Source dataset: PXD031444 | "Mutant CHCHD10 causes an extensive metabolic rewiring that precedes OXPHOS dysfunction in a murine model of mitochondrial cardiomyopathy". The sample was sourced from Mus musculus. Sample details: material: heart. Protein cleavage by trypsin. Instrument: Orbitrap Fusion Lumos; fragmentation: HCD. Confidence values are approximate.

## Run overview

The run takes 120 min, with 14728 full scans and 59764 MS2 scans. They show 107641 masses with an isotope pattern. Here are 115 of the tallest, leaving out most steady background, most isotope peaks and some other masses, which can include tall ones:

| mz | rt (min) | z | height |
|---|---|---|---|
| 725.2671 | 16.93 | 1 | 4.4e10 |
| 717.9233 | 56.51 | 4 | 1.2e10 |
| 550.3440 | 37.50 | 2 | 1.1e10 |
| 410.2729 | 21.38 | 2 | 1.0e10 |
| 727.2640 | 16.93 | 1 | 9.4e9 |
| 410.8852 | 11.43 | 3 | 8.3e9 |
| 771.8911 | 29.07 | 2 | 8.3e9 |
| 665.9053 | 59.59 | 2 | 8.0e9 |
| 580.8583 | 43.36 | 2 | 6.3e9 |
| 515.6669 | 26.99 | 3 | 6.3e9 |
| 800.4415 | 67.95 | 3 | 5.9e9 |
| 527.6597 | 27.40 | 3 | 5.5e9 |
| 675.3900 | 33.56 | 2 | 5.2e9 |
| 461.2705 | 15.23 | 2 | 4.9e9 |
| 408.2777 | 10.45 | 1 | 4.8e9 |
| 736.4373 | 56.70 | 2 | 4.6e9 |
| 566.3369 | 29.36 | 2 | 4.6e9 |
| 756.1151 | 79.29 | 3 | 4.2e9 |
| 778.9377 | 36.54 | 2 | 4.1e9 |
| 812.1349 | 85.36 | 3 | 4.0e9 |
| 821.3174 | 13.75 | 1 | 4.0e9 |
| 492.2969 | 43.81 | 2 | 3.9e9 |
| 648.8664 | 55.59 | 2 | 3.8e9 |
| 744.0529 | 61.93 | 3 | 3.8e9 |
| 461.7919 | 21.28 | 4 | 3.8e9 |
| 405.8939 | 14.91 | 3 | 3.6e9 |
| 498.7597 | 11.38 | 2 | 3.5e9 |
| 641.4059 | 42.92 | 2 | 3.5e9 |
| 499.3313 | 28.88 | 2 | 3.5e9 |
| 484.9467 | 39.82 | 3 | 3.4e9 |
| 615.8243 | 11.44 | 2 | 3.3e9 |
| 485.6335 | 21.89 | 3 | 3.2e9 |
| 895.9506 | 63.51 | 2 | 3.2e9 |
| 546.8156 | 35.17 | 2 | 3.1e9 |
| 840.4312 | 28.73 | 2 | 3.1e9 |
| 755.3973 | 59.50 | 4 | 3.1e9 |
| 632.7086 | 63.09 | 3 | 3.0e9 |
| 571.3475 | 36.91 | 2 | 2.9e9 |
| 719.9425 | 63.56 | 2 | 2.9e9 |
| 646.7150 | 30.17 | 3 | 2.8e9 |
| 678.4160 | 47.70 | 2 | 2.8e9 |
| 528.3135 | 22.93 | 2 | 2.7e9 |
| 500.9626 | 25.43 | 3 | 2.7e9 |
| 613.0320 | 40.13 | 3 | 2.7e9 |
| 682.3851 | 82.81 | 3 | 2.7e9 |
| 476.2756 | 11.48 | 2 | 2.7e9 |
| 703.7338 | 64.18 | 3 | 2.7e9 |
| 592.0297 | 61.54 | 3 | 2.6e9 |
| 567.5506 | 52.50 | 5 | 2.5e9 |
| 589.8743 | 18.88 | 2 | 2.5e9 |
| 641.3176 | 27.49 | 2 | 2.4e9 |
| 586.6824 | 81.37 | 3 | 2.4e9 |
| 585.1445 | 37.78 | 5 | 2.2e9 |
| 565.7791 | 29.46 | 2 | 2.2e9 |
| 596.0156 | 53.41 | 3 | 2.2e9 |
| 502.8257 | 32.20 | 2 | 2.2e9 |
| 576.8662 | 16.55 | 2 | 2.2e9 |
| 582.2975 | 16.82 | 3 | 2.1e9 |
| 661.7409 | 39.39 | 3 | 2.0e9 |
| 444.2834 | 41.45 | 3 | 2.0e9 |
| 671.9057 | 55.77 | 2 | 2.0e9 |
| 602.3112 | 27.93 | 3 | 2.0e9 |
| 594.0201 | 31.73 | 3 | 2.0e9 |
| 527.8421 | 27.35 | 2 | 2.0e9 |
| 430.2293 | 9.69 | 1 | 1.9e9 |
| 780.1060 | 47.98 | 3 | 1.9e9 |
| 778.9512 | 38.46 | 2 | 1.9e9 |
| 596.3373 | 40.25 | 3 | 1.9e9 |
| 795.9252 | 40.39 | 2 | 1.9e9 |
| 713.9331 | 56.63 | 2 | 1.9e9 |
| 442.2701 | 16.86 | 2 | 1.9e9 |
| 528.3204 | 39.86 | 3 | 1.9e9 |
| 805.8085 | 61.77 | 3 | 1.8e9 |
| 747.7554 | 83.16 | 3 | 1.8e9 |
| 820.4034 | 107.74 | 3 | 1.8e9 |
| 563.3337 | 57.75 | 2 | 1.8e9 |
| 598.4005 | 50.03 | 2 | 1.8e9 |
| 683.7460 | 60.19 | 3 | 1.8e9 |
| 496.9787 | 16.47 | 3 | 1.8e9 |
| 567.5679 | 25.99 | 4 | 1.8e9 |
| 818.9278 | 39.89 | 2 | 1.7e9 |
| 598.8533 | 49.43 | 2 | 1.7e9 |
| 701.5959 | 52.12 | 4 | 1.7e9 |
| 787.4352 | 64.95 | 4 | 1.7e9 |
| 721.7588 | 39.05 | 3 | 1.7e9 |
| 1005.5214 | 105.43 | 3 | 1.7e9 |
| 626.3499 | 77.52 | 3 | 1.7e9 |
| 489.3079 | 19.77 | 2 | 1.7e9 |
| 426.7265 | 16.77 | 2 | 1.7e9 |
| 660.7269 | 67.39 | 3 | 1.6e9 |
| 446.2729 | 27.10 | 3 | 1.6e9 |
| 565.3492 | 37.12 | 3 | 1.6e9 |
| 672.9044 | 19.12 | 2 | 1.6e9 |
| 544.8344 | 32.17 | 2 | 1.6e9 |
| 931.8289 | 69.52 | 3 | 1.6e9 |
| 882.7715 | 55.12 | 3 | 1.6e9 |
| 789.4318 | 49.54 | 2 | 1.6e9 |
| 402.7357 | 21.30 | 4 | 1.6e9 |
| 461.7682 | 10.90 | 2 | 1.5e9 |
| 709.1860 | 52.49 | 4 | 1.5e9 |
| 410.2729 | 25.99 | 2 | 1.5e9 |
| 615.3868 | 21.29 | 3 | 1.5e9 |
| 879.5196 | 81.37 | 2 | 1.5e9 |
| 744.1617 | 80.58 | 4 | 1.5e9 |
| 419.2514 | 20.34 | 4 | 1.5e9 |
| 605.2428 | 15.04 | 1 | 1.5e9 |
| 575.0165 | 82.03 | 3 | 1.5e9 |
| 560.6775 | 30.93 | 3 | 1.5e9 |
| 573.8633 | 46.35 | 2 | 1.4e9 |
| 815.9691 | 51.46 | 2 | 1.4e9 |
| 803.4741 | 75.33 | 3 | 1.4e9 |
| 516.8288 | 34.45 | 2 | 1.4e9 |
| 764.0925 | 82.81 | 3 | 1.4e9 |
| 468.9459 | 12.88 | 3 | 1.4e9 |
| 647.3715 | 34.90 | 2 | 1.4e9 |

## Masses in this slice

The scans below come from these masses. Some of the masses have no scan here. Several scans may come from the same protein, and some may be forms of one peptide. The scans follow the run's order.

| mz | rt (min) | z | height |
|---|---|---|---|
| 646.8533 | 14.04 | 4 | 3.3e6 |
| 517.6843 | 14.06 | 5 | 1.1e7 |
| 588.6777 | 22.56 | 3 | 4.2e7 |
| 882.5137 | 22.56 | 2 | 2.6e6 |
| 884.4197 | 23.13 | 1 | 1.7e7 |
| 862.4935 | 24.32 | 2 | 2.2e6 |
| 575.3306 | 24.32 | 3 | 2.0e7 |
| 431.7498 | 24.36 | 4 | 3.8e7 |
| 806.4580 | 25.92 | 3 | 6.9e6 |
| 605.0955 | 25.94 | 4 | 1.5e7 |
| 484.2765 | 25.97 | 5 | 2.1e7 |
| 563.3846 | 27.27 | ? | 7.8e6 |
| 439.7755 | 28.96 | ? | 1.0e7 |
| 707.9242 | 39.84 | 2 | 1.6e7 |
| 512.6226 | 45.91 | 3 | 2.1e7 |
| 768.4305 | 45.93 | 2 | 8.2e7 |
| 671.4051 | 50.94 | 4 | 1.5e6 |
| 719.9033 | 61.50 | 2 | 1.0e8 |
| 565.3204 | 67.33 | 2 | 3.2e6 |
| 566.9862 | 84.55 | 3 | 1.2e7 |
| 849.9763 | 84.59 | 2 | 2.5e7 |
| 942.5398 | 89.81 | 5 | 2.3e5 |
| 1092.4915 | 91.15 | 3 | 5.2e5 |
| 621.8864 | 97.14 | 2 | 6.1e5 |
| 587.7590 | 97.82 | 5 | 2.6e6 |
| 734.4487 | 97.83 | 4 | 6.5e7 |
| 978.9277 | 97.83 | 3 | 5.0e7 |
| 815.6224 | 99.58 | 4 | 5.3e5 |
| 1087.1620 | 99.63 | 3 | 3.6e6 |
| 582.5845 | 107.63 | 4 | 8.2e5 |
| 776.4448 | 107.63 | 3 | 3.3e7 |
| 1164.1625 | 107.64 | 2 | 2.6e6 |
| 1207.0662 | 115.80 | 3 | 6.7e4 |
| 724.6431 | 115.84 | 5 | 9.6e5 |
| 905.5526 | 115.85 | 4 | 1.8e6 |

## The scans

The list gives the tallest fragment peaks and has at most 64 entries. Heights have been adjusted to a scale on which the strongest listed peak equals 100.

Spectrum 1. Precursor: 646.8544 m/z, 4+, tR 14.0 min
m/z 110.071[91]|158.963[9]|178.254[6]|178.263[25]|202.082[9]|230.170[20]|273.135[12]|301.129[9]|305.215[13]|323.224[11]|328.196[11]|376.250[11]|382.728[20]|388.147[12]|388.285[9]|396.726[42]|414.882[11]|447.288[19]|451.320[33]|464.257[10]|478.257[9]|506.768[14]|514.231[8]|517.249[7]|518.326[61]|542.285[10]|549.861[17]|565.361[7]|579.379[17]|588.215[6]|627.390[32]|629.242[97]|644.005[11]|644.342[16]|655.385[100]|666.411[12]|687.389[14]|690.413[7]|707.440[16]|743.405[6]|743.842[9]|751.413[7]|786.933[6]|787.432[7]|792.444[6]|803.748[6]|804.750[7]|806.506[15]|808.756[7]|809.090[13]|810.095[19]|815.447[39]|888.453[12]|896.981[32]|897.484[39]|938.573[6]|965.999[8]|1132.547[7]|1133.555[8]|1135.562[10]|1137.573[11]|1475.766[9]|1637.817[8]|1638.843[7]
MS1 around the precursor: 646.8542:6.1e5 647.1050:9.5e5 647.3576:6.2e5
What each peak is: 655.385 b4, 110.071 imm(H), 518.326 b3, 396.726 b5^2+, 815.447 y9^2+, 897.484 y10^2+ isotope, 451.320 y1, 896.981 y10^2+, 627.390 a4, 447.288 b2, 549.861 y4^2+, 644.342 y11^3+ isotope, 687.389 y6^2+, 506.768 b7^2+, 305.215 tag ion, 273.135 int. HY-CO, 666.411 y3, 328.196 b4^2+, 644.005 y11^3+, 376.250 b1, 542.285 b8^2+, 478.257 b6^2+, 301.129 int. HY, 743.842 b11^2+, 565.361 y2, 751.413 y7^2+, 787.432 y8^2+ isotope, 792.444 b5, 786.933 y8^2+
Leading candidate: (+304.21)-AAAHHYGAQC(+57.02)DK(+304.21)TNK(+304.21) (prob. 0.99)
From: NADH dehydrogenase [ubiquinone] 1 alpha subcomplex subunit 8 (Ndufa8, Q9DCJ5)

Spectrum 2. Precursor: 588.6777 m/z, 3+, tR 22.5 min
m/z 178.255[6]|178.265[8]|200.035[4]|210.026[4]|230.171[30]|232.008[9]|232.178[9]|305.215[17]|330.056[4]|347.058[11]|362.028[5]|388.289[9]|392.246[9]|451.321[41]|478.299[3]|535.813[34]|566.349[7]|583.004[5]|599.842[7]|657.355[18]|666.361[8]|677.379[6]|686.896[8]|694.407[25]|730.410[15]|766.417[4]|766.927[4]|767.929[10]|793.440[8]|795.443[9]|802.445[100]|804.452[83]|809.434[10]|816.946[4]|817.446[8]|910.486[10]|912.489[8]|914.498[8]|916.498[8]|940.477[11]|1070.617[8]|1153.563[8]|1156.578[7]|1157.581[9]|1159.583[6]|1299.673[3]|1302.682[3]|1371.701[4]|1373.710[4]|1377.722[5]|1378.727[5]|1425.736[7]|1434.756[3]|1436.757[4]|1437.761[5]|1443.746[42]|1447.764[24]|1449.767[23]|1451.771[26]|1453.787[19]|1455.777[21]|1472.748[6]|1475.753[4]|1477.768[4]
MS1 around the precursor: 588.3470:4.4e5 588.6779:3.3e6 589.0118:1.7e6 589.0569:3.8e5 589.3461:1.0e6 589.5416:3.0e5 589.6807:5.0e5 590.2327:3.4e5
What each peak is: 451.321 y1, 535.813 b4^2+, 694.407 y3, 657.355 b6^2+, 305.215 tag ion, 940.477 y5, 809.434 y4, 392.246 b1, 1070.617 b4, 686.896 y6^2+, 566.349 y2, 599.842 b5^2+, 677.379 y3-NH3, 583.004 parent-NH3^3+, 478.299 b3^2+
Leading candidate: (+304.21)-SK(+304.21)MDQDK(+304.21) (prob. 0.99)
From: 3-hydroxyisobutyryl-CoA hydrolase, mitochondrial (Hibch, Q8QZS1)

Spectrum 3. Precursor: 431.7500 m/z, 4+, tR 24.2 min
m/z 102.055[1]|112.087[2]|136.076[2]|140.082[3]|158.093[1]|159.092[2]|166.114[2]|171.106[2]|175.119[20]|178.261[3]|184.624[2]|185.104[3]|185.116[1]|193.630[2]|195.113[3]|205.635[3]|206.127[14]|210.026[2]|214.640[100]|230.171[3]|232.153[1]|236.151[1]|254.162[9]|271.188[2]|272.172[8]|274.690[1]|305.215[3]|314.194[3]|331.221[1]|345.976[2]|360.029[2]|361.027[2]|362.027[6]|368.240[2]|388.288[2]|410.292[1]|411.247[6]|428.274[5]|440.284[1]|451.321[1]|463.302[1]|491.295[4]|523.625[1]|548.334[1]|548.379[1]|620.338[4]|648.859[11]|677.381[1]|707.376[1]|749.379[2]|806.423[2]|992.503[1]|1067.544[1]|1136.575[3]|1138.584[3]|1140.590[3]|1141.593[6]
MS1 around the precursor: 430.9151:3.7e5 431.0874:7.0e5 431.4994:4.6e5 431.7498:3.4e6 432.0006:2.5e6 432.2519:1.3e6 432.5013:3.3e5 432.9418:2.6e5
What each peak is: 214.640 y3^2+, 175.119 y1, 206.127 y3-NH3^2+, 648.859 b5^2+, 254.162 int. PR, 411.247 y3-NH3, 428.274 y3, 491.295 b1, 620.338 b2, 314.194 y2-NH3, 305.215 tag ion, 806.423 int. EEK(+304.21)D, 112.087 imm(R-NH3), 749.379 b3, 166.114 y2^2+, 159.092 imm(W), 677.381 int. EK(+304.21)D, 463.302 a1, 158.093 y1-NH3, 548.334 int. K(+304.21)D, 331.221 y2, 102.055 imm(E)
Leading candidate: (+304.21)-WEEK(+304.21)DPRR (prob. 0.99)
From: NADH dehydrogenase [ubiquinone] 1 alpha subcomplex subunit 8 (Ndufa8, Q9DCJ5)

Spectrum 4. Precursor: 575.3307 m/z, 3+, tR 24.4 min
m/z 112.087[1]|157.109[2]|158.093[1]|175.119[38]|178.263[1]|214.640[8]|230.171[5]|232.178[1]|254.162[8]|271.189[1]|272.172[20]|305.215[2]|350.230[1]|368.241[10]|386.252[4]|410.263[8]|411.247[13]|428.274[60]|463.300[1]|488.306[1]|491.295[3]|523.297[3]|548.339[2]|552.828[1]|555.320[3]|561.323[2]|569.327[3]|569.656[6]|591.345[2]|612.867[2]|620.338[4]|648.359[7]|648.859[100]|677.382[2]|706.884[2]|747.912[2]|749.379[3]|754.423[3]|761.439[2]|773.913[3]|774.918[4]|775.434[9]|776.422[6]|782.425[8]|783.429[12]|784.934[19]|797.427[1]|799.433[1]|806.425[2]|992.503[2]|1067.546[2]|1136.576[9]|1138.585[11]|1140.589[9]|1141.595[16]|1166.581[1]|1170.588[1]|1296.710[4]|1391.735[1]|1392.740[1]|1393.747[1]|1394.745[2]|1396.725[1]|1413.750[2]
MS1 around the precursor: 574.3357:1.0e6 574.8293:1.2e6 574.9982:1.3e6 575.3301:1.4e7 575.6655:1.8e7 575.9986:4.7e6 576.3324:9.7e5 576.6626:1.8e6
The same neutral mass as scan 3, at another charge and at about the same time. Shared peaks include that scan's b1, b2, b3, b5^2+, y1, y3 and y3^2+.
What each peak is: 648.859 b5^2+, 428.274 y3, 175.119 y1, 411.247 y3-NH3, 775.434 b7^2+, 410.263 y3-H2O, 254.162 int. PR, 214.640 y3^2+, 569.656 parent-NH3^3+, 1296.710 b5, 620.338 b2, 569.327 parent-H2O^3+, 749.379 b3, 491.295 b1, 305.215 tag ion, 806.425 int. EEK(+304.21)D, 157.109 y1-H2O, 548.339 int. K(+304.21)D, 677.382 int. EK(+304.21)D, 591.345 b4^2+, 112.087 imm(R-NH3), 552.828 y6^2+, 488.306 y5^2+, 463.300 a1, 158.093 y1-NH3
Leading candidate: (+304.21)-WEEK(+304.21)DPRR (prob. 0.99)
From: NADH dehydrogenase [ubiquinone] 1 alpha subcomplex subunit 8 (Ndufa8, Q9DCJ5)

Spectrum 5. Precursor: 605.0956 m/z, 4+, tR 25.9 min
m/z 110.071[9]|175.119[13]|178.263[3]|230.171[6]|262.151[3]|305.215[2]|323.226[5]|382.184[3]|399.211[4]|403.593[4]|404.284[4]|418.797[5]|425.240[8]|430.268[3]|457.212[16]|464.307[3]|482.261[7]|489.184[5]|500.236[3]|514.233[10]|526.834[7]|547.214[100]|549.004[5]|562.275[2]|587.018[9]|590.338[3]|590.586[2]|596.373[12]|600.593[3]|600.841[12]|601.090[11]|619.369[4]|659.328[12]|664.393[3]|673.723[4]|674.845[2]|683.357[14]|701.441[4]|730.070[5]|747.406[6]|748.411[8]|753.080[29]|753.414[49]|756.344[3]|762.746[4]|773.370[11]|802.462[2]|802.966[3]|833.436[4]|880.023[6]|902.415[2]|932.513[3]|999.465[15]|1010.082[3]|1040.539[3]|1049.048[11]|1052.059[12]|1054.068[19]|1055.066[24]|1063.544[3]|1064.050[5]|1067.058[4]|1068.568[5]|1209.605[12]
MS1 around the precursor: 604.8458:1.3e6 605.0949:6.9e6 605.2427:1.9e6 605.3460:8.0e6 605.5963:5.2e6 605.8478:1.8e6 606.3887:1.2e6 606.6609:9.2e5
What each peak is: 999.465 y8, 683.357 y11^2+, 175.119 y1, 659.328 y5, 596.373 b5-NH3^2+, 600.841 parent-NH3^4+, 1209.605 y10, 773.370 y6, 601.090 parent-NH3^4+ isotope, 587.018 b10^3+, 110.071 imm(H), 526.834 b4^2+, 880.023 b10^2+, 549.004 b9^3+, 418.797 b2^2+, 619.369 b11^3+, 673.723 b12^3+, 403.593 b5^3+, 701.441 b7-NH3^2+, 404.284 b1, 399.211 y3, 600.593 parent-H2O^4+, 500.236 y8^2+, 262.151 y2, 382.184 y3-NH3, 756.344 y6-NH3, 1010.082 b12^2+, 674.845 y11-NH3^2+, 305.215 tag ion, 902.415 y7, 562.275 y4
Leading candidate: (+304.21)-VK(+304.21)TDRPLPENPYHSR (prob. 0.99)
From: NADH dehydrogenase [ubiquinone] 1 alpha subcomplex subunit 8 (Ndufa8, Q9DCJ5)

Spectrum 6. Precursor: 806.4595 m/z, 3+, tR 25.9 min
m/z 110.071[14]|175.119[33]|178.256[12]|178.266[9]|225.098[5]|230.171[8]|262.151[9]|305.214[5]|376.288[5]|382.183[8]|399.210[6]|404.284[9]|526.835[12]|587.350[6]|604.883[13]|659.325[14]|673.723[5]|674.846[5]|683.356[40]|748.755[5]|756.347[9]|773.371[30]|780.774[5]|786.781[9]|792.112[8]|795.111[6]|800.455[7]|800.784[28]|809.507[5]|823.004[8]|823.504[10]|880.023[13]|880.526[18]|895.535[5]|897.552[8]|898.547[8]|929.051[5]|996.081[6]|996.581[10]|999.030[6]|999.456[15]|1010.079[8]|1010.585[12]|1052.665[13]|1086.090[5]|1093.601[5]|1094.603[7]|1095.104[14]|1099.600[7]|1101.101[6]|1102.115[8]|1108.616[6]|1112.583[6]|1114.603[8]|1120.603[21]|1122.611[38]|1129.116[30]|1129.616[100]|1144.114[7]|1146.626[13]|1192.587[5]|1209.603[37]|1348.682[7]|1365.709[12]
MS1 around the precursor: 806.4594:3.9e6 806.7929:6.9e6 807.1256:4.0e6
The same neutral mass as scan 5, at another charge and at about the same time. Shared peaks include scan 5's y1, y2, y3, y5, y6, y8, y10 and y11^2+.
What each peak is: 683.356 y11^2+, 1209.603 y10, 175.119 y1, 773.371 y6, 800.784 parent-NH3^3+, 880.526 b10^2+ isotope, 999.456 y8, 659.325 y5, 110.071 imm(H), 880.023 b10^2+, 1052.665 b4, 604.883 b5^2+, 1010.585 b12^2+ isotope, 1365.709 y11, 526.835 b4^2+, 823.504 b9^2+ isotope, 404.284 b1, 262.151 y2, 756.347 y6-NH3, 1010.079 b12^2+, 382.183 y3-NH3, 823.004 b9^2+, 1348.682 y11-NH3, 800.455 parent-H2O^3+, 399.210 y3, 999.030 y14-NH3^2+, 376.288 a1, 225.098 int. HS, 1192.587 y10-NH3, 305.214 tag ion, 674.846 y11-NH3^2+
Leading candidate: (+304.21)-VK(+304.21)TDRPLPENPYHSR (prob. 0.99)
From: NADH dehydrogenase [ubiquinone] 1 alpha subcomplex subunit 8 (Ndufa8, Q9DCJ5)

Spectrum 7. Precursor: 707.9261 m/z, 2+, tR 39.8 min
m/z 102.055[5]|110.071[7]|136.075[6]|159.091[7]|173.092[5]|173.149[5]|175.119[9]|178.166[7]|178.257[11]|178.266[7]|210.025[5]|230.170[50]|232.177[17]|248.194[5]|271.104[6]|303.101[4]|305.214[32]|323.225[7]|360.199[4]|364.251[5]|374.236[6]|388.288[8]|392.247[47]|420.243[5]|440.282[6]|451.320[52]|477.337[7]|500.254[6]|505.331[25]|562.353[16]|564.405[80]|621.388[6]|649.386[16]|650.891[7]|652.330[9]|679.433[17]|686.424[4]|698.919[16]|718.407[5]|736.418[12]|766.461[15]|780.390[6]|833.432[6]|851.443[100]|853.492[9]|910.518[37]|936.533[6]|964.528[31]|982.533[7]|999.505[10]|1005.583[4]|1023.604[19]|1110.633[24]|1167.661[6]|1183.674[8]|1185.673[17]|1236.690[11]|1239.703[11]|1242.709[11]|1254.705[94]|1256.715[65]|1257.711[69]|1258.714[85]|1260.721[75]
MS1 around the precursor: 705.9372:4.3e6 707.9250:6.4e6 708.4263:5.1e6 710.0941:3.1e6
What each peak is: 851.443 b6, 564.405 y2, 451.320 y1, 392.247 b1, 910.518 y6, 305.214 tag ion, 964.528 b7, 505.331 b2, 1023.604 y7, 679.433 y3, 649.386 b4, 562.353 b3, 698.919 parent-H2O^2+, 766.461 y4, 736.418 b5, 853.492 y5, 477.337 a2, 936.533 a7, 833.432 b6-H2O, 621.388 a4, 364.251 a1, 718.407 b5-H2O, 1005.583 y7-H2O
Leading candidate: (+304.21)-SLGSSDLK(+304.21) (prob. 0.99)
From: 3-hydroxyisobutyryl-CoA hydrolase, mitochondrial (Hibch, Q8QZS1)

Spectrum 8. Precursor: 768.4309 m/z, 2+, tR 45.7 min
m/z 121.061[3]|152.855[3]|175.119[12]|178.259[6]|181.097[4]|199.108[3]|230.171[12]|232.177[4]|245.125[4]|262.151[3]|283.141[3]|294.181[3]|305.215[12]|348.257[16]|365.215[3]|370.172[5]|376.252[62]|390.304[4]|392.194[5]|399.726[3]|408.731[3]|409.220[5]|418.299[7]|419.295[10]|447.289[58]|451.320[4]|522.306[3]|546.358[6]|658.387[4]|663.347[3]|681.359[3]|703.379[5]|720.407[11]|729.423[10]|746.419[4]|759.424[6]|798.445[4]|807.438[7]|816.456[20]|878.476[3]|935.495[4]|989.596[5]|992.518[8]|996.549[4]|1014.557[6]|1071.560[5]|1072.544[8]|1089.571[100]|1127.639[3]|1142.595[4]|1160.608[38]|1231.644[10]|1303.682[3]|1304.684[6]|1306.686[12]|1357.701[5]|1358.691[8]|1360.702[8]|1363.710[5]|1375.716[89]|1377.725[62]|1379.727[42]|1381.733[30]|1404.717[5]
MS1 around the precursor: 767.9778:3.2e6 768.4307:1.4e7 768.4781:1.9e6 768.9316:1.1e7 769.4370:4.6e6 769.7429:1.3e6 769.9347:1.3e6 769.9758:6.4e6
What each peak is: 1089.571 y11, 376.252 b1, 447.289 b2, 1160.608 y12, 816.456 b7, 348.257 a1, 305.215 tag ion, 175.119 y1, 720.407 y6, 729.423 b6, 419.295 a2, 992.518 y10, 1072.544 y11-NH3, 807.438 y7, 1014.557 b9, 759.424 parent-H2O^2+, 392.194 y3-NH3, 703.379 y6-NH3, 1071.560 y11-H2O, 370.172 int. PGGAS, 409.220 y3, 181.097 int. PT-H2O, 1142.595 y12-H2O, 935.495 y9, 245.125 y2-NH3, 658.387 b5, 996.549 b9-H2O, 798.445 b7-H2O, 522.306 y4, 1127.639 b10, 283.141 int. APGG, 262.151 y2, 878.476 y8, 199.108 int. PT
Leading candidate: (+304.21)-AAPGGASPTIFSR (prob. 0.99)
From: Adenosine 5'-monophosphoramidase HINT2 (Hint2, Q9D0S9)

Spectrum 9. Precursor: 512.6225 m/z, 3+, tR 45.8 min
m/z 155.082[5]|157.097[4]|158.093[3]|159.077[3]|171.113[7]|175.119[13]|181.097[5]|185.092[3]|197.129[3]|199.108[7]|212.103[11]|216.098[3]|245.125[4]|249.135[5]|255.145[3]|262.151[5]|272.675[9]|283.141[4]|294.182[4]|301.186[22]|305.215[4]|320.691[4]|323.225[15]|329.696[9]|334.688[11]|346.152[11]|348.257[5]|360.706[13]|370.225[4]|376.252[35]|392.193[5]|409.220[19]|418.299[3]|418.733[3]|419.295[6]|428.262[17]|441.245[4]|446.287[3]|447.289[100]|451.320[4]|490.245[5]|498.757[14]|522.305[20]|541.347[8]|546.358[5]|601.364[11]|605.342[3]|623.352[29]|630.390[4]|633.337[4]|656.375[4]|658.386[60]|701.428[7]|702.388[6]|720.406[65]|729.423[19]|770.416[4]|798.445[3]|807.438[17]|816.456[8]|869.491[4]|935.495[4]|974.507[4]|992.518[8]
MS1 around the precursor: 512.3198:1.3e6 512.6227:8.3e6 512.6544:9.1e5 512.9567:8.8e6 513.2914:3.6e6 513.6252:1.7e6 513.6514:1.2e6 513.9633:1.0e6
The same neutral mass as scan 8, in a different charge state and at about the same time. The peaks in common include that scan's y1, y2, y3, y4, y6, y7, y9 and y10.
What each peak is: 447.289 b2, 720.406 y6, 658.386 b5, 376.252 b1, 623.352 y5, 522.305 y4, 409.220 y3, 729.423 b6, 807.438 y7, 360.706 y6^2+, 175.119 y1, 601.364 b4, 212.103 int. PGG, 816.456 b7, 992.518 y10, 199.108 int. PT, 701.428 a6, 171.113 int. PT-CO, 419.295 a2, 702.388 y6-H2O, 392.193 y3-NH3, 262.151 y2, 348.257 a1, 181.097 int. PT-H2O, 155.082 int. PG, 974.507 y10-H2O, 157.097 int. SP-CO, 283.141 int. APGG, 630.390 a5, 245.125 y2-NH3, 935.495 y9, 305.215 tag ion, 798.445 b7-H2O, 159.077 int. AS, 158.093 y1-NH3, 605.342 y5-H2O, 185.092 int. SP, 216.098 int. GAS
Leading candidate: (+304.21)-AAPGGASPTIFSR (prob. 0.99)
From: Adenosine 5'-monophosphoramidase HINT2 (Hint2, Q9D0S9)

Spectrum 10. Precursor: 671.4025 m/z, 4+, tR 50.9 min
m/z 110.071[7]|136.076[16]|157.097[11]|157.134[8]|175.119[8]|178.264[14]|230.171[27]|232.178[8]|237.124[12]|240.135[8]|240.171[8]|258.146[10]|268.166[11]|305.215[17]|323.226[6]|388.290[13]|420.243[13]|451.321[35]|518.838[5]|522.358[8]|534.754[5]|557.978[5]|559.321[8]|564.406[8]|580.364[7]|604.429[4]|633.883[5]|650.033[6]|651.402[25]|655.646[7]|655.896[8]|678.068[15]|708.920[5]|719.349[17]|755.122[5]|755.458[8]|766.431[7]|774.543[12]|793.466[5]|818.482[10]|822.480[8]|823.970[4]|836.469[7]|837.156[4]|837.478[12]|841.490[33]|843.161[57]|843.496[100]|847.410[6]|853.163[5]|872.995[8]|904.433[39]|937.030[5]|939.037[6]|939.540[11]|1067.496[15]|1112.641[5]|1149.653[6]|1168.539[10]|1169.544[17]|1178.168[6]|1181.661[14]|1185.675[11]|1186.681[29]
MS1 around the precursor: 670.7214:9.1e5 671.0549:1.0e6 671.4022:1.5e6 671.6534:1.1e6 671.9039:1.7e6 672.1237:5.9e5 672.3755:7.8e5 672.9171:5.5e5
What each peak is: 451.321 y1, 651.402 y3, 305.215 tag ion, 678.068 b10^3+, 420.243 b1, 755.458 y12^3+ isotope, 766.431 y4, 580.364 y2, 708.920 y7^2+, 518.838 b4^2+, 755.122 y12^3+, 633.883 b6^2+, 823.970 y9^2+
Leading candidate: (+304.21)-DALK(+304.21)TEFK(+304.21)AN(+0.98)AEK(+304.21) (prob. 0.99)
From: ATP synthase F(1) complex subunit epsilon, mitochondrial (Atp5f1e, P56382)

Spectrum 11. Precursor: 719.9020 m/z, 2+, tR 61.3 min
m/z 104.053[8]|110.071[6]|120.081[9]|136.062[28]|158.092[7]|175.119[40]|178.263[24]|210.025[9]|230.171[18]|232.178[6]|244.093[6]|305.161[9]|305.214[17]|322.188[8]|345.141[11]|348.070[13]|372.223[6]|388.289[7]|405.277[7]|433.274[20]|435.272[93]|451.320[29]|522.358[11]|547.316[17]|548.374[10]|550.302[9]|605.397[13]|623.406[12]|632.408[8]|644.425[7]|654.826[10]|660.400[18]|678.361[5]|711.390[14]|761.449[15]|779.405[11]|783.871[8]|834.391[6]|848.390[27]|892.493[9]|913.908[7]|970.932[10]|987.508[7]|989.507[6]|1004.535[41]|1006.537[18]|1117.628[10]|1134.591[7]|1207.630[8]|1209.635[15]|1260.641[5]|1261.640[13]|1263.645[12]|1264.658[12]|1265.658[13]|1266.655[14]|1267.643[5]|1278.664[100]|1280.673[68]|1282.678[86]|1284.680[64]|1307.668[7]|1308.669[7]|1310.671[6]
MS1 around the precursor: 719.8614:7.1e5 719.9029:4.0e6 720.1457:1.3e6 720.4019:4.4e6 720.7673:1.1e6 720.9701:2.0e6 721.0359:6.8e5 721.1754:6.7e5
What each peak is: 435.272 y3, 1004.535 b6, 175.119 y1, 433.274 b1, 660.400 b3, 1006.537 y8, 547.316 b2, 305.214 tag ion, 761.449 b4, 711.390 parent-NH3^2+, 345.141 int. TQD, 779.405 y6, 1117.628 b7, 120.081 imm(F), 550.302 y4, 305.161 y2-NH3, 892.493 y7, 322.188 y2, 632.408 a3, 987.508 b6-NH3, 405.277 a1, 158.092 y1-NH3, 989.507 y8-NH3, 678.361 y5
Leading candidate: (+304.21)-QNLTQDLFR (prob. 0.99)
From: 3-hydroxyisobutyryl-CoA hydrolase, mitochondrial (Hibch, Q8QZS1)

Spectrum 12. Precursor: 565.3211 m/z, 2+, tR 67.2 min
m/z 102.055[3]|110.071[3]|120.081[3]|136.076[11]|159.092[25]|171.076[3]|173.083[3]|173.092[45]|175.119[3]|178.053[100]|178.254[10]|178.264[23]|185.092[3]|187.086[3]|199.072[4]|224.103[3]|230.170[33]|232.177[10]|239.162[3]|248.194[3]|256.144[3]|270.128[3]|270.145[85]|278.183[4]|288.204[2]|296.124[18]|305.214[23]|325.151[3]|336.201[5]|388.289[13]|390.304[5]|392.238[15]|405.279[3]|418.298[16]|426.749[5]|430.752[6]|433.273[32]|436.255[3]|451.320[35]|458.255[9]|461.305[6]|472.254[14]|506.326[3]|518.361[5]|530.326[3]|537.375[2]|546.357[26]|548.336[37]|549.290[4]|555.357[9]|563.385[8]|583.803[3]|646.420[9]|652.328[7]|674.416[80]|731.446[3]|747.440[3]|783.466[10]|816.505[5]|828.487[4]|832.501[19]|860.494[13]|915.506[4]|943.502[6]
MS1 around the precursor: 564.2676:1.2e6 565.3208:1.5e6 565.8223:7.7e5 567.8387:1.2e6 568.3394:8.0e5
What each peak is: 270.145 y3, 674.416 b3, 173.092 y2, 433.273 b1, 546.357 b2, 159.092 imm(W), 305.214 tag ion, 832.501 a4, 860.494 b4, 646.420 a3, 518.361 a2, 405.279 a1
Leading candidate: (+304.21)-QLQWPPG (prob. 0.90)
From: Adenosine 5'-monophosphoramidase HINT2 (Hint2, Q9D0S9)

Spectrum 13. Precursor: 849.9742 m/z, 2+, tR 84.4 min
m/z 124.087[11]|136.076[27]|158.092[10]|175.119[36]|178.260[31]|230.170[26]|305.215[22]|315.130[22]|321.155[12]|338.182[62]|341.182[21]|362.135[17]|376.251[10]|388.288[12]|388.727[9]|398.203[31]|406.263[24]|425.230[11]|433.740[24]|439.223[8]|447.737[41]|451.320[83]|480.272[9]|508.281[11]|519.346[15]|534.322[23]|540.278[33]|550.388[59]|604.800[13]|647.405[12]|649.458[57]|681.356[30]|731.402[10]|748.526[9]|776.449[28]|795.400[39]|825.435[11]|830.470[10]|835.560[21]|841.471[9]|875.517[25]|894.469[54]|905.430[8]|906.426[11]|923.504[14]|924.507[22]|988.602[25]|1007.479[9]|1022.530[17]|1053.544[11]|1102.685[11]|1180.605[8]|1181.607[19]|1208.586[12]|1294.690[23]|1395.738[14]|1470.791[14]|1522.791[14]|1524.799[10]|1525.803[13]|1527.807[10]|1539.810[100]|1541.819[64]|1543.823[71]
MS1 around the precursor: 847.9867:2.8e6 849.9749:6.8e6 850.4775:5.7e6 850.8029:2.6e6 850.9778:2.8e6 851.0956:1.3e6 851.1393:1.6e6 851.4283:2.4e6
What each peak is: 338.182 y2, 175.119 y1, 776.449 b4, 136.076 imm(Y), 988.602 b6, 875.517 b5, 406.263 b1, 305.215 tag ion, 519.346 b2, 923.504 y7, 321.155 y2-NH3, 647.405 b3, 158.092 y1-NH3, 1180.605 y9
Leading candidate: (+304.21)-TLQEVLIMEYR (prob. 0.99)
From: 3-hydroxyisobutyryl-CoA hydrolase, mitochondrial (Hibch, Q8QZS1)
Apparently also in the isolation window: (+304.21)-ASAM(+15.99)NVQGELSAYASVVVK(+304.21)/3 at m/z 850.14, with 451.320 y1, 534.322 b3, 550.388 y2, 649.458 y3, 681.356 b4, 748.526 y4, 795.400 b5, 835.560 y5, 894.469 b6, 1022.530 b7, 1208.586 b9

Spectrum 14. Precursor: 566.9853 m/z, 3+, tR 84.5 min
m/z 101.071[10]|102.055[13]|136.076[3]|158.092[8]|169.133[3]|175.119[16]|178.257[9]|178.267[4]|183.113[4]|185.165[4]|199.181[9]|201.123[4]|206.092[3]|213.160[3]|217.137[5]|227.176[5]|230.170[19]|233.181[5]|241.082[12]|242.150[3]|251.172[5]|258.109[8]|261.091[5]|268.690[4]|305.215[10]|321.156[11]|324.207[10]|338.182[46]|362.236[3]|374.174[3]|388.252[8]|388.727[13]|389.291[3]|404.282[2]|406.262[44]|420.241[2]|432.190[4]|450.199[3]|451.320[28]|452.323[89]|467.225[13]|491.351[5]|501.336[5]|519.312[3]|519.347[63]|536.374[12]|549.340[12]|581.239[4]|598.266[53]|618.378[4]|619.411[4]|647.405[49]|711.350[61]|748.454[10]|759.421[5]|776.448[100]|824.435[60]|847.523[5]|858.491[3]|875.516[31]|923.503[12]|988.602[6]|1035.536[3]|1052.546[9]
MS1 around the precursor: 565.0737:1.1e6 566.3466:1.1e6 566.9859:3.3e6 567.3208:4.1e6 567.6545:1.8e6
The same neutral mass as scan 13, in a different charge state and at about the same time. Shared peaks include scan 13's b2, b3, b4, b5, b6, y1, y2 and y7.
What each peak is: 776.448 b4, 519.347 b2, 711.350 y5, 824.435 y6, 598.266 y4, 647.405 b3, 338.182 y2, 406.262 b1, 875.516 b5, 175.119 y1, 467.225 y3, 102.055 imm(E), 923.503 y7, 321.156 y2-NH3, 101.071 imm(Q), 748.454 a4, 305.215 tag ion, 199.181 int. LI-CO, 1052.546 y8, 158.092 y1-NH3, 258.109 int. QE, 988.602 b6, 261.091 int. ME, 491.351 a2, 501.336 b2-H2O, 227.176 int. LI, 759.421 b4-NH3, 847.523 a5, 581.239 y4-NH3, 619.411 a3, 185.165 int. VL-CO, 136.076 imm(Y), 858.491 b5-NH3, 242.150 int. LQ, 374.174 int. IME, 450.199 y3-NH3, 213.160 int. VL
Leading candidate: (+304.21)-TLQEVLIMEYR (prob. 0.99)
From: 3-hydroxyisobutyryl-CoA hydrolase, mitochondrial (Hibch, Q8QZS1)

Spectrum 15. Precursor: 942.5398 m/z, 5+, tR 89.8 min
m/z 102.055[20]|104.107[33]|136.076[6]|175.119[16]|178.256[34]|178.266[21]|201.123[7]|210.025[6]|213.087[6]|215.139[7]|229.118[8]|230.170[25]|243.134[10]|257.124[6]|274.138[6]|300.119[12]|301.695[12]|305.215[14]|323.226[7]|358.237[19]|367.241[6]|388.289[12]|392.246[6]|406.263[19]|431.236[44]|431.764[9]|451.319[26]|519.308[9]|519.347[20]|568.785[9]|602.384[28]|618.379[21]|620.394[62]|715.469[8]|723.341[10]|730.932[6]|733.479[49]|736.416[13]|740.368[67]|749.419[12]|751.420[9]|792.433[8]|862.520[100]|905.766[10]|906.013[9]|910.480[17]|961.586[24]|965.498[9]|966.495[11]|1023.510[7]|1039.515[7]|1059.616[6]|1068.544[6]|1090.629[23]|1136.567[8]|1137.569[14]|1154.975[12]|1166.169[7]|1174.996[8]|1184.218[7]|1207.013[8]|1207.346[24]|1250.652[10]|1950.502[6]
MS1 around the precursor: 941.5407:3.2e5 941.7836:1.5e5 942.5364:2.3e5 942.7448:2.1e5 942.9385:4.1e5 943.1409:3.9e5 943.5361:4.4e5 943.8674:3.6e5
What each peak is: none
Leading candidate: none found

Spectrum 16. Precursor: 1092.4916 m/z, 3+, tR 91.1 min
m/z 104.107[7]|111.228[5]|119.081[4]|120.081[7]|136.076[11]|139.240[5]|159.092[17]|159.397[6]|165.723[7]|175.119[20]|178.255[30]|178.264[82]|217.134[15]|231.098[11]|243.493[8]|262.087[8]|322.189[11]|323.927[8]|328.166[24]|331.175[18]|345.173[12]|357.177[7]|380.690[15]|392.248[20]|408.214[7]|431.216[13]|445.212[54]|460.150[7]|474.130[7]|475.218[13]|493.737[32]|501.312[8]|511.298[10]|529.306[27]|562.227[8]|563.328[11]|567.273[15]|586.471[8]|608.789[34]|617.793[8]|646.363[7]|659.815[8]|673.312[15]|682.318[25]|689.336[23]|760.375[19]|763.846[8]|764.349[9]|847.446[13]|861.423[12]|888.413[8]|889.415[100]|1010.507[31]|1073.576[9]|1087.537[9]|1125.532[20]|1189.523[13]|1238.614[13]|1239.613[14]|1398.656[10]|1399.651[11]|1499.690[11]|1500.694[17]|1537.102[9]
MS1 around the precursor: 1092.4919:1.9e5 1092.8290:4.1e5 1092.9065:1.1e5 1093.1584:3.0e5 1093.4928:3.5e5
What each peak is: 889.415 b5, 445.212 b5^2+, 608.789 b8-H2O^2+, 493.737 b6^2+, 1010.507 y8-CH4SO, 529.306 b2, 682.318 b9^2+, 689.336 b3, 175.119 y1, 392.248 b1, 1125.532 y9-CH4SO, 760.375 b4, 1500.694 y12-CH4SO isotope, 159.092 imm(W), 567.273 b7^2+, 673.312 b9-H2O^2+, 380.690 b4^2+, 1239.613 y10-CH4SO isotope, 1238.614 y10-CH4SO, 1189.523 y9, 475.218 int. EPFT, 847.446 y7-CH4SO, 861.423 a5, 345.173 b3^2+, 322.189 y2, 1399.651 y11-CH4SO isotope, 1499.690 y12-CH4SO, 136.076 imm(Y), 563.328 y4, 231.098 int. TE, 1398.656 y11-CH4SO, 511.298 b2-H2O, 764.349 b10^2+ isotope, 617.793 b8^2+, 262.087 int. TC(+57.02), 501.312 a2, 763.846 b10^2+, 120.081 imm(F), 646.363 y5-CH4SO
Leading candidate: (+304.21)-SHC(+57.02)AEPFTEYWTC(+57.02)LDYSNM(+15.99)QLFR (prob. 0.99)
From: NADH dehydrogenase [ubiquinone] 1 alpha subcomplex subunit 8 (Ndufa8, Q9DCJ5)

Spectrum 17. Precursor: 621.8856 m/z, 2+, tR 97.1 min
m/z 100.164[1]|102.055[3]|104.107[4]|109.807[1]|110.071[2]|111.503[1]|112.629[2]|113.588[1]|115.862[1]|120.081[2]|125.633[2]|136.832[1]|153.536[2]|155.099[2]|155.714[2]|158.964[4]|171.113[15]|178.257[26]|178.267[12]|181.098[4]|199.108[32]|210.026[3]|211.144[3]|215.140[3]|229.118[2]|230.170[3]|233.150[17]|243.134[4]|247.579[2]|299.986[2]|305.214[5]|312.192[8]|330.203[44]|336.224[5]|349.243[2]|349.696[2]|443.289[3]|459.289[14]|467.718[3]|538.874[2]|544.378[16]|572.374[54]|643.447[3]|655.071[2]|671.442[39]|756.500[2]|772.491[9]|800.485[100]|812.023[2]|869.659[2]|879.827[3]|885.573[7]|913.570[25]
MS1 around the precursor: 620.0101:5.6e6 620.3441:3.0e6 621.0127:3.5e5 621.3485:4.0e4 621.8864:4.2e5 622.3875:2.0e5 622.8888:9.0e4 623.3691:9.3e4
What each peak is: 800.485 b5, 572.374 b3, 330.203 y3, 671.442 b4, 199.108 int. PT, 913.570 b6, 233.150 y2, 544.378 a3, 171.113 int. GI, 459.289 b2, 772.491 a5, 312.192 y3-H2O, 885.573 a6, 305.214 tag ion, 243.134 int. EL, 181.098 int. PT-H2O, 102.055 imm(E), 215.140 y2-H2O, 643.447 a4, 443.289 y4, 211.144 int. LP, 229.118 int. VE
Leading candidate: (+304.21)-PGIVELPTL (prob. 0.99)
From: NADH dehydrogenase [ubiquinone] 1 alpha subcomplex subunit 8 (Ndufa8, Q9DCJ5)

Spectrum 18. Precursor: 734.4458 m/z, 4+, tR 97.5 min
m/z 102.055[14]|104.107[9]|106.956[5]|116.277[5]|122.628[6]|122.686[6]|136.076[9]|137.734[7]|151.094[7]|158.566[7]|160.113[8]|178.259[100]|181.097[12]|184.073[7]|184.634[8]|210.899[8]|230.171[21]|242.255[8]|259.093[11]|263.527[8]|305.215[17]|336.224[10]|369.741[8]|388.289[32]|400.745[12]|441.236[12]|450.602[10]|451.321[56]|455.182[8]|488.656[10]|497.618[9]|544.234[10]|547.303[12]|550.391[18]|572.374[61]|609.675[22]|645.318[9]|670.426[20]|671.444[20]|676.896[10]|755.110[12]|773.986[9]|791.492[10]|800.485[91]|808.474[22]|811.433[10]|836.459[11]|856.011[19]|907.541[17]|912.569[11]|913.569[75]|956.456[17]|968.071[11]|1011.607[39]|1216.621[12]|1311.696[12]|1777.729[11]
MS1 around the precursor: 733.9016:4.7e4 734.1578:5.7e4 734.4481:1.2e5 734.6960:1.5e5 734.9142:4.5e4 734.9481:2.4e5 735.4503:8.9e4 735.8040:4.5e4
Compared with scan 17, this peptide measures about 1692.00 Da heavier. Shared peaks include that scan's b3, b4, b5 and b6.
What each peak is: 800.485 b5, 913.569 b6, 572.374 b3, 451.321 y1, 1011.607 y12^2+, 808.474 y4, 670.426 y6^2+, 671.444 b4, 856.011 y9^2+, 550.391 y2, 305.215 tag ion, 907.541 y5, 102.055 imm(E), 441.236 int. ELPT, 259.093 int. EE, 791.492 y8^2+
Leading candidate: (+304.21)-PGIVELPTLEELK(+304.21)VEEVK(+304.21) (prob. 0.99)
From: NADH dehydrogenase [ubiquinone] 1 alpha subcomplex subunit 8 (Ndufa8, Q9DCJ5)

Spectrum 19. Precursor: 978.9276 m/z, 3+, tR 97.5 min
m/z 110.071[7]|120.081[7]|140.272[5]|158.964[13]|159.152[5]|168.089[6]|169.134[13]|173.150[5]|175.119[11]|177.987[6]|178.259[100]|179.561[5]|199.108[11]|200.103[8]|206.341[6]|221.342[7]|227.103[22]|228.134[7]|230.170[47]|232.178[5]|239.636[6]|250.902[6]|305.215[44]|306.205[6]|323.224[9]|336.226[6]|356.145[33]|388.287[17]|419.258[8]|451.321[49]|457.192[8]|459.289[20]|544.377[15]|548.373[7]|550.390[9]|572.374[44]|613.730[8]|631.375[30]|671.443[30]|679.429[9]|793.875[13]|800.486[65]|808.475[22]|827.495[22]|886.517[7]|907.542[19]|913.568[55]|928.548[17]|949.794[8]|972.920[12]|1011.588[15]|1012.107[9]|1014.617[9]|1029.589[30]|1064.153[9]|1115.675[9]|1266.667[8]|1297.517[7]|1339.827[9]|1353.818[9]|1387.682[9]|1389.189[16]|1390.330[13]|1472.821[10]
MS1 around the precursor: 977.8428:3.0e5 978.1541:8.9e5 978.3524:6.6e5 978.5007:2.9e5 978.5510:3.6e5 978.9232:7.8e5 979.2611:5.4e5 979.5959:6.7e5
The same neutral mass as scan 18, at another charge and at about the same time. Recurring here: scan 18's b3, b4, b5, b6, y1, y2, y4 and y5.
What each peak is: 800.486 b5, 913.568 b6, 451.321 y1, 305.215 tag ion, 572.374 b3, 671.443 b4, 808.475 y4, 459.289 b2, 907.542 y5, 544.377 a3, 972.920 parent-H2O^3+, 1064.153 b14^2+, 550.390 y2, 1014.617 b13^2+, 679.429 y3
Leading candidate: (+304.21)-PGIVELPTLEELK(+304.21)VEEVK(+304.21) (prob. 0.99)
From: NADH dehydrogenase [ubiquinone] 1 alpha subcomplex subunit 8 (Ndufa8, Q9DCJ5)

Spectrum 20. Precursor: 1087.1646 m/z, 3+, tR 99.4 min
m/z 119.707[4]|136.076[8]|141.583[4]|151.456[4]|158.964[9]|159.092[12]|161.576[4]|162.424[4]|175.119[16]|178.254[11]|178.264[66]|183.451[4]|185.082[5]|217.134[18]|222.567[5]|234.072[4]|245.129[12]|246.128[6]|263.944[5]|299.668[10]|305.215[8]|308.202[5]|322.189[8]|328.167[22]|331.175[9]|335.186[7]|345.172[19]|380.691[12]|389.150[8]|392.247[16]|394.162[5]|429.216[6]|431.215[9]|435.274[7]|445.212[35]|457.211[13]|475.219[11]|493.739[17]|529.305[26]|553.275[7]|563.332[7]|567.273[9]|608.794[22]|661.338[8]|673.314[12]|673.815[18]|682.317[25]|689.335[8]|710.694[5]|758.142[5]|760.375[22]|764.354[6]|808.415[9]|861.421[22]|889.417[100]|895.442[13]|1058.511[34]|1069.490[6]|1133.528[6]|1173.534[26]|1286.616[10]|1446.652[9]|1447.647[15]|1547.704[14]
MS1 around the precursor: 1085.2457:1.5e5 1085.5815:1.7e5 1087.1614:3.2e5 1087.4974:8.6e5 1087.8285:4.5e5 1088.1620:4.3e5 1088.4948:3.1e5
Compared with scan 16, this peptide measures about 15.98 Da lighter. Recurring here: that scan's b5, b5^2+, b6^2+, b7^2+, b9^2+, y1, y2 and y4. Shifted by that mass: scan 16's y9 to 1173.534.
What each peak is: 889.417 b5, 445.212 b5^2+, 1058.511 y8, 1173.534 y9, 529.305 b2, 682.317 b9^2+, 861.421 a5, 608.794 b8-H2O^2+, 760.375 b4, 345.172 b3^2+, 217.134 int. PF-CO, 673.815 b9-H2O^2+ isotope, 493.739 b6^2+, 392.247 b1, 175.119 y1, 1447.647 y11 isotope, 1547.704 y12, 895.442 y7, 245.129 int. PF, 159.092 imm(W), 673.314 b9-H2O^2+, 380.691 b4^2+, 475.219 int. EPFT, 1286.616 y10, 567.273 b7^2+, 1446.652 y11, 808.415 y6, 689.335 b3, 389.150 int. C(+57.02)LD, 322.189 y2, 136.076 imm(Y), 661.338 a3, 305.215 tag ion, 563.332 y4, 435.274 y3, 1133.528 b7, 394.162 int. TEY
Leading candidate: (+304.21)-SHC(+57.02)AEPFTEYWTC(+57.02)LDYSNMQLFR (prob. 0.99)
From: NADH dehydrogenase [ubiquinone] 1 alpha subcomplex subunit 8 (Ndufa8, Q9DCJ5)

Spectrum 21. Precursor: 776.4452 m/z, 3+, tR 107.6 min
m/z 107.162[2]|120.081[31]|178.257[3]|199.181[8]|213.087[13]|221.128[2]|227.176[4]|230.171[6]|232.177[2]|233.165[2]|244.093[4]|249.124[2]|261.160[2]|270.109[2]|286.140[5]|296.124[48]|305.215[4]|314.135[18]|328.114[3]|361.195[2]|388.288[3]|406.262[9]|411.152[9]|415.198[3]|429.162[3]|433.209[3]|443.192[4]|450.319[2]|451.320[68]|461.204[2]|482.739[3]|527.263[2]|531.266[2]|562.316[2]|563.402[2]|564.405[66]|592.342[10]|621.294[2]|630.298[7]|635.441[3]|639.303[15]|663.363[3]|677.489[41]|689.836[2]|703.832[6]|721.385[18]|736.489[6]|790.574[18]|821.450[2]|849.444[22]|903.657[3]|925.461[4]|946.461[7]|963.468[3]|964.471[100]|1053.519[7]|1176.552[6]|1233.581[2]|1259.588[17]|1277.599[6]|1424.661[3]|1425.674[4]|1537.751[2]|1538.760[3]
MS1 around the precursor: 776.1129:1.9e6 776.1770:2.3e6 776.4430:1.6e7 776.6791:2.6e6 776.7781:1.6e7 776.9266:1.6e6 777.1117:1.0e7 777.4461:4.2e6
What each peak is: 964.471 b5, 451.320 y1, 564.405 y2, 296.124 int. PDT-H2O, 677.489 y3, 120.081 imm(F), 849.444 b4, 721.385 b3, 790.574 y4, 314.135 int. PDT, 1259.588 b8-H2O, 213.087 int. DP, 592.342 b2, 406.262 b1, 199.181 int. LI-CO, 946.461 b5-H2O, 1277.599 b8, 1176.552 b7, 305.215 tag ion, 244.093 int. QD, 227.176 int. LI, 1425.674 b9 isotope, 903.657 y5, 1424.661 b9, 328.114 int. DPD, 429.162 int. DPDT, 1538.760 b10 isotope, 221.128 int. TF-CO, 249.124 int. TF, 261.160 int. FL, 233.165 int. FL-CO, 1537.751 b10, 461.204 int. PDTF, 821.450 a4
Leading candidate: (+304.21)-TWEQDPDTFLIIIK(+304.21) (prob. 0.99)
From: 3-hydroxyisobutyryl-CoA hydrolase, mitochondrial (Hibch, Q8QZS1)

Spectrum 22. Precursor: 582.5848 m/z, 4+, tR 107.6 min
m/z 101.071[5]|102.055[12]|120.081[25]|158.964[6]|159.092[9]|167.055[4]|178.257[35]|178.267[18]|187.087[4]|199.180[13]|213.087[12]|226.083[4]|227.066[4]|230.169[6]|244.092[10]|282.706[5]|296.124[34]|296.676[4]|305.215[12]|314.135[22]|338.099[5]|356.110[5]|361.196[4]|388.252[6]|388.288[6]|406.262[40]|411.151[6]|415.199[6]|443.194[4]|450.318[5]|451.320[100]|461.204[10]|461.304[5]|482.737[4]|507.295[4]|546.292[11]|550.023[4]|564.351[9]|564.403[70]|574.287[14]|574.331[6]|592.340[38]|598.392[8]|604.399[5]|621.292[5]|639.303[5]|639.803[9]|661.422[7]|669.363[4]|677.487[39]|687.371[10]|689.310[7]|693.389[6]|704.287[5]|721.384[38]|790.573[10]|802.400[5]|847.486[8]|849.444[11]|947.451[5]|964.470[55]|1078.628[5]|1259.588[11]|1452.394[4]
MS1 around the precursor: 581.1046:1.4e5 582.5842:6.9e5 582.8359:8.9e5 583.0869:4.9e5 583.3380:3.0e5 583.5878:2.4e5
The same neutral mass as scan 21, at another charge and at about the same time. Recurring here: scan 21's b2, b3, b4, b5, y1, y2, y3 and y4.
What each peak is: 451.320 y1, 564.403 y2, 964.470 b5, 406.262 b1, 677.487 y3, 592.340 b2, 721.384 b3, 296.124 int. PDT-H2O, 120.081 imm(F), 314.135 int. PDT, 574.287 int. PDTFL, 213.087 int. DP, 305.215 tag ion, 102.055 imm(E), 849.444 b4, 1259.588 b8-H2O, 687.371 int. PDTFLI, 790.573 y4, 244.092 int. QD, 461.204 int. PDTF, 564.351 a2, 159.092 imm(W), 574.331 b2-H2O, 693.389 a3, 101.071 imm(Q), 947.451 b5-NH3, 282.706 y2^2+
Leading candidate: (+304.21)-TWEQDPDTFLIIIK(+304.21) (prob. 0.99)
From: 3-hydroxyisobutyryl-CoA hydrolase, mitochondrial (Hibch, Q8QZS1)

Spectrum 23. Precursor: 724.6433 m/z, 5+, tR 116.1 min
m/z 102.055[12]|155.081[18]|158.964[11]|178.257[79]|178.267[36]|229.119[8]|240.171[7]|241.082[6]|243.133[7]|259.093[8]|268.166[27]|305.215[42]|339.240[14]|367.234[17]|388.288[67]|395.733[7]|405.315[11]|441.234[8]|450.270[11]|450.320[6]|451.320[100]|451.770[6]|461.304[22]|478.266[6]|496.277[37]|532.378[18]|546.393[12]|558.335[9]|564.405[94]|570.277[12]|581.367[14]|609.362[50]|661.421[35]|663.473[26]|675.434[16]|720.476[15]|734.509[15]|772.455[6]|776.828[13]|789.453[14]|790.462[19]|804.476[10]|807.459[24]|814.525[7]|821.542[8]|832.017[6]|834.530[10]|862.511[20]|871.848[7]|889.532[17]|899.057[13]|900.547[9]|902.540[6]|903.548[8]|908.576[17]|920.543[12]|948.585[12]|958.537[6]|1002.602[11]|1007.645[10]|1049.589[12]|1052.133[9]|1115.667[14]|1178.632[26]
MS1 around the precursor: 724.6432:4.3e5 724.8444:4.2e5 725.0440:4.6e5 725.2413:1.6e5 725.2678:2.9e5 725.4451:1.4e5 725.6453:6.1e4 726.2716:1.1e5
What each peak is: 451.320 y1, 564.405 y2, 609.362 b6, 305.215 tag ion, 496.277 b5, 661.421 int. K(+304.21)VE, 268.166 b3, 1178.632 b11, 663.473 y3, 807.459 b8, 862.511 b13^2+, 790.462 int. K(+304.21)VEE, 532.378 int. K(+304.21)V, 155.081 b2, 908.576 y6, 367.234 b4, 675.434 int. ELK(+304.21), 720.476 y8^2+, 734.509 y4, 581.367 a6, 789.453 b8-H2O, 339.240 a4, 776.828 y13^3+, 899.057 y11^2+, 102.055 imm(E), 948.585 y12^2+, 546.393 y2-H2O, 920.543 b9, 1049.589 b10, 570.277 int. PTLEE, 1007.645 y7, 834.530 y10^2+, 804.476 int. EELK(+304.21), 900.547 y16^3+, 259.093 int. EE, 229.119 int. VE, 821.542 y5, 441.234 int. ELPT, 240.171 a3, 814.525 y14^3+, 243.133 int. EL, 478.266 b5-H2O, 241.082 int. EE-H2O, 902.540 b9-H2O
Leading candidate: PGIVELPTLEELK(+304.21)VEEVK(+304.21)VSSAVLK(+304.21) (prob. 0.99)
From: NADH dehydrogenase [ubiquinone] 1 alpha subcomplex subunit 8 (Ndufa8, Q9DCJ5)

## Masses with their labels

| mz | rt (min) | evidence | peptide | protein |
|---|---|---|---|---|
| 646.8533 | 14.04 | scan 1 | (+304.21)-AAAHHYGAQC(+57.02)DK(+304.21)TNK(+304.21) | Ndufa8 |
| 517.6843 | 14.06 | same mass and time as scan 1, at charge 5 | (+304.21)-AAAHHYGAQC(+57.02)DK(+304.21)TNK(+304.21) | Ndufa8 |
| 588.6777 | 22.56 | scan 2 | (+304.21)-SK(+304.21)MDQDK(+304.21) | Hibch |
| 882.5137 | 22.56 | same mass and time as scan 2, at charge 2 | (+304.21)-SK(+304.21)MDQDK(+304.21) | Hibch |
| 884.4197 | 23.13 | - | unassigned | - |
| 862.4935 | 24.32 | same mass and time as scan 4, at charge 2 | (+304.21)-WEEK(+304.21)DPRR | Ndufa8 |
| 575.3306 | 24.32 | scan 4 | (+304.21)-WEEK(+304.21)DPRR | Ndufa8 |
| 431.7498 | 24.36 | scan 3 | (+304.21)-WEEK(+304.21)DPRR | Ndufa8 |
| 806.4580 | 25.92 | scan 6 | (+304.21)-VK(+304.21)TDRPLPENPYHSR | Ndufa8 |
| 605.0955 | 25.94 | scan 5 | (+304.21)-VK(+304.21)TDRPLPENPYHSR | Ndufa8 |
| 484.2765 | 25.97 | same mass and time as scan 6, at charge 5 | (+304.21)-VK(+304.21)TDRPLPENPYHSR | Ndufa8 |
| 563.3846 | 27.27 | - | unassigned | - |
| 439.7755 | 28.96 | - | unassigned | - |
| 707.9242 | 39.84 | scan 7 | (+304.21)-SLGSSDLK(+304.21) | Hibch |
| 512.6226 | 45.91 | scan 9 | (+304.21)-AAPGGASPTIFSR | Hint2 |
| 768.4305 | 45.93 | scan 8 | (+304.21)-AAPGGASPTIFSR | Hint2 |
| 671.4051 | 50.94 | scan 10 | (+304.21)-DALK(+304.21)TEFK(+304.21)AN(+0.98)AEK(+304.21) | Atp5f1e |
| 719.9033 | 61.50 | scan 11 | (+304.21)-QNLTQDLFR | Hibch |
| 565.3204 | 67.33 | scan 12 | (+304.21)-QLQWPPG | Hint2 |
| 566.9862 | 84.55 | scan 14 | (+304.21)-TLQEVLIMEYR | Hibch |
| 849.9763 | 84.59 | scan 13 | (+304.21)-TLQEVLIMEYR | Hibch |
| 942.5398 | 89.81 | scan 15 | unassigned | - |
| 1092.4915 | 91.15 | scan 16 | (+304.21)-SHC(+57.02)AEPFTEYWTC(+57.02)LDYSNM(+15.99)QLFR | Ndufa8 |
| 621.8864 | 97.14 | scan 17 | (+304.21)-PGIVELPTL | Ndufa8 |
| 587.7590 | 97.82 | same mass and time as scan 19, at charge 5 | (+304.21)-PGIVELPTLEELK(+304.21)VEEVK(+304.21) | Ndufa8 |
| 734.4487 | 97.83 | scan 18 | (+304.21)-PGIVELPTLEELK(+304.21)VEEVK(+304.21) | Ndufa8 |
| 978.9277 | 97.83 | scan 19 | (+304.21)-PGIVELPTLEELK(+304.21)VEEVK(+304.21) | Ndufa8 |
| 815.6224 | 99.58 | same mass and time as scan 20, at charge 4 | (+304.21)-SHC(+57.02)AEPFTEYWTC(+57.02)LDYSNMQLFR | Ndufa8 |
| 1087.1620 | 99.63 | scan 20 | (+304.21)-SHC(+57.02)AEPFTEYWTC(+57.02)LDYSNMQLFR | Ndufa8 |
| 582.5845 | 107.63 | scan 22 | (+304.21)-TWEQDPDTFLIIIK(+304.21) | Hibch |
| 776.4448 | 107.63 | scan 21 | (+304.21)-TWEQDPDTFLIIIK(+304.21) | Hibch |
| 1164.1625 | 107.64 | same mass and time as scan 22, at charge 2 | (+304.21)-TWEQDPDTFLIIIK(+304.21) | Hibch |
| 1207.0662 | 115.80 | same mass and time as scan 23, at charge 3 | PGIVELPTLEELK(+304.21)VEEVK(+304.21)VSSAVLK(+304.21) | Ndufa8 |
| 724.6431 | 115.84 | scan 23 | PGIVELPTLEELK(+304.21)VEEVK(+304.21)VSSAVLK(+304.21) | Ndufa8 |
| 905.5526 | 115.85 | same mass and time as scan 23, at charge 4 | PGIVELPTLEELK(+304.21)VEEVK(+304.21)VSSAVLK(+304.21) | Ndufa8 |

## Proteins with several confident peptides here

- Scans 1, 3, 4, 5, 6, 16, 17, 18, 19, 20 and 23: 7 peptides of NADH dehydrogenase [ubiquinone] 1 alpha subcomplex subunit 8 (Ndufa8, Q9DCJ5). These scans cover residues 2-41, 48-55, 76-98 and 131-145 of its 172 residues.
- Scans 2, 7, 11, 13, 14, 21 and 22: 5 peptides of 3-hydroxyisobutyryl-CoA hydrolase, mitochondrial (Hibch, Q8QZS1). These scans cover residues 73-86, 110-118, 250-256, 320-330 and 377-384 of its 385 residues.
- Scans 8, 9 and 12: 2 peptides of Adenosine 5'-monophosphoramidase HINT2 (Hint2, Q9D0S9). These scans cover residues 46-58 and 157-163 of its 163 residues.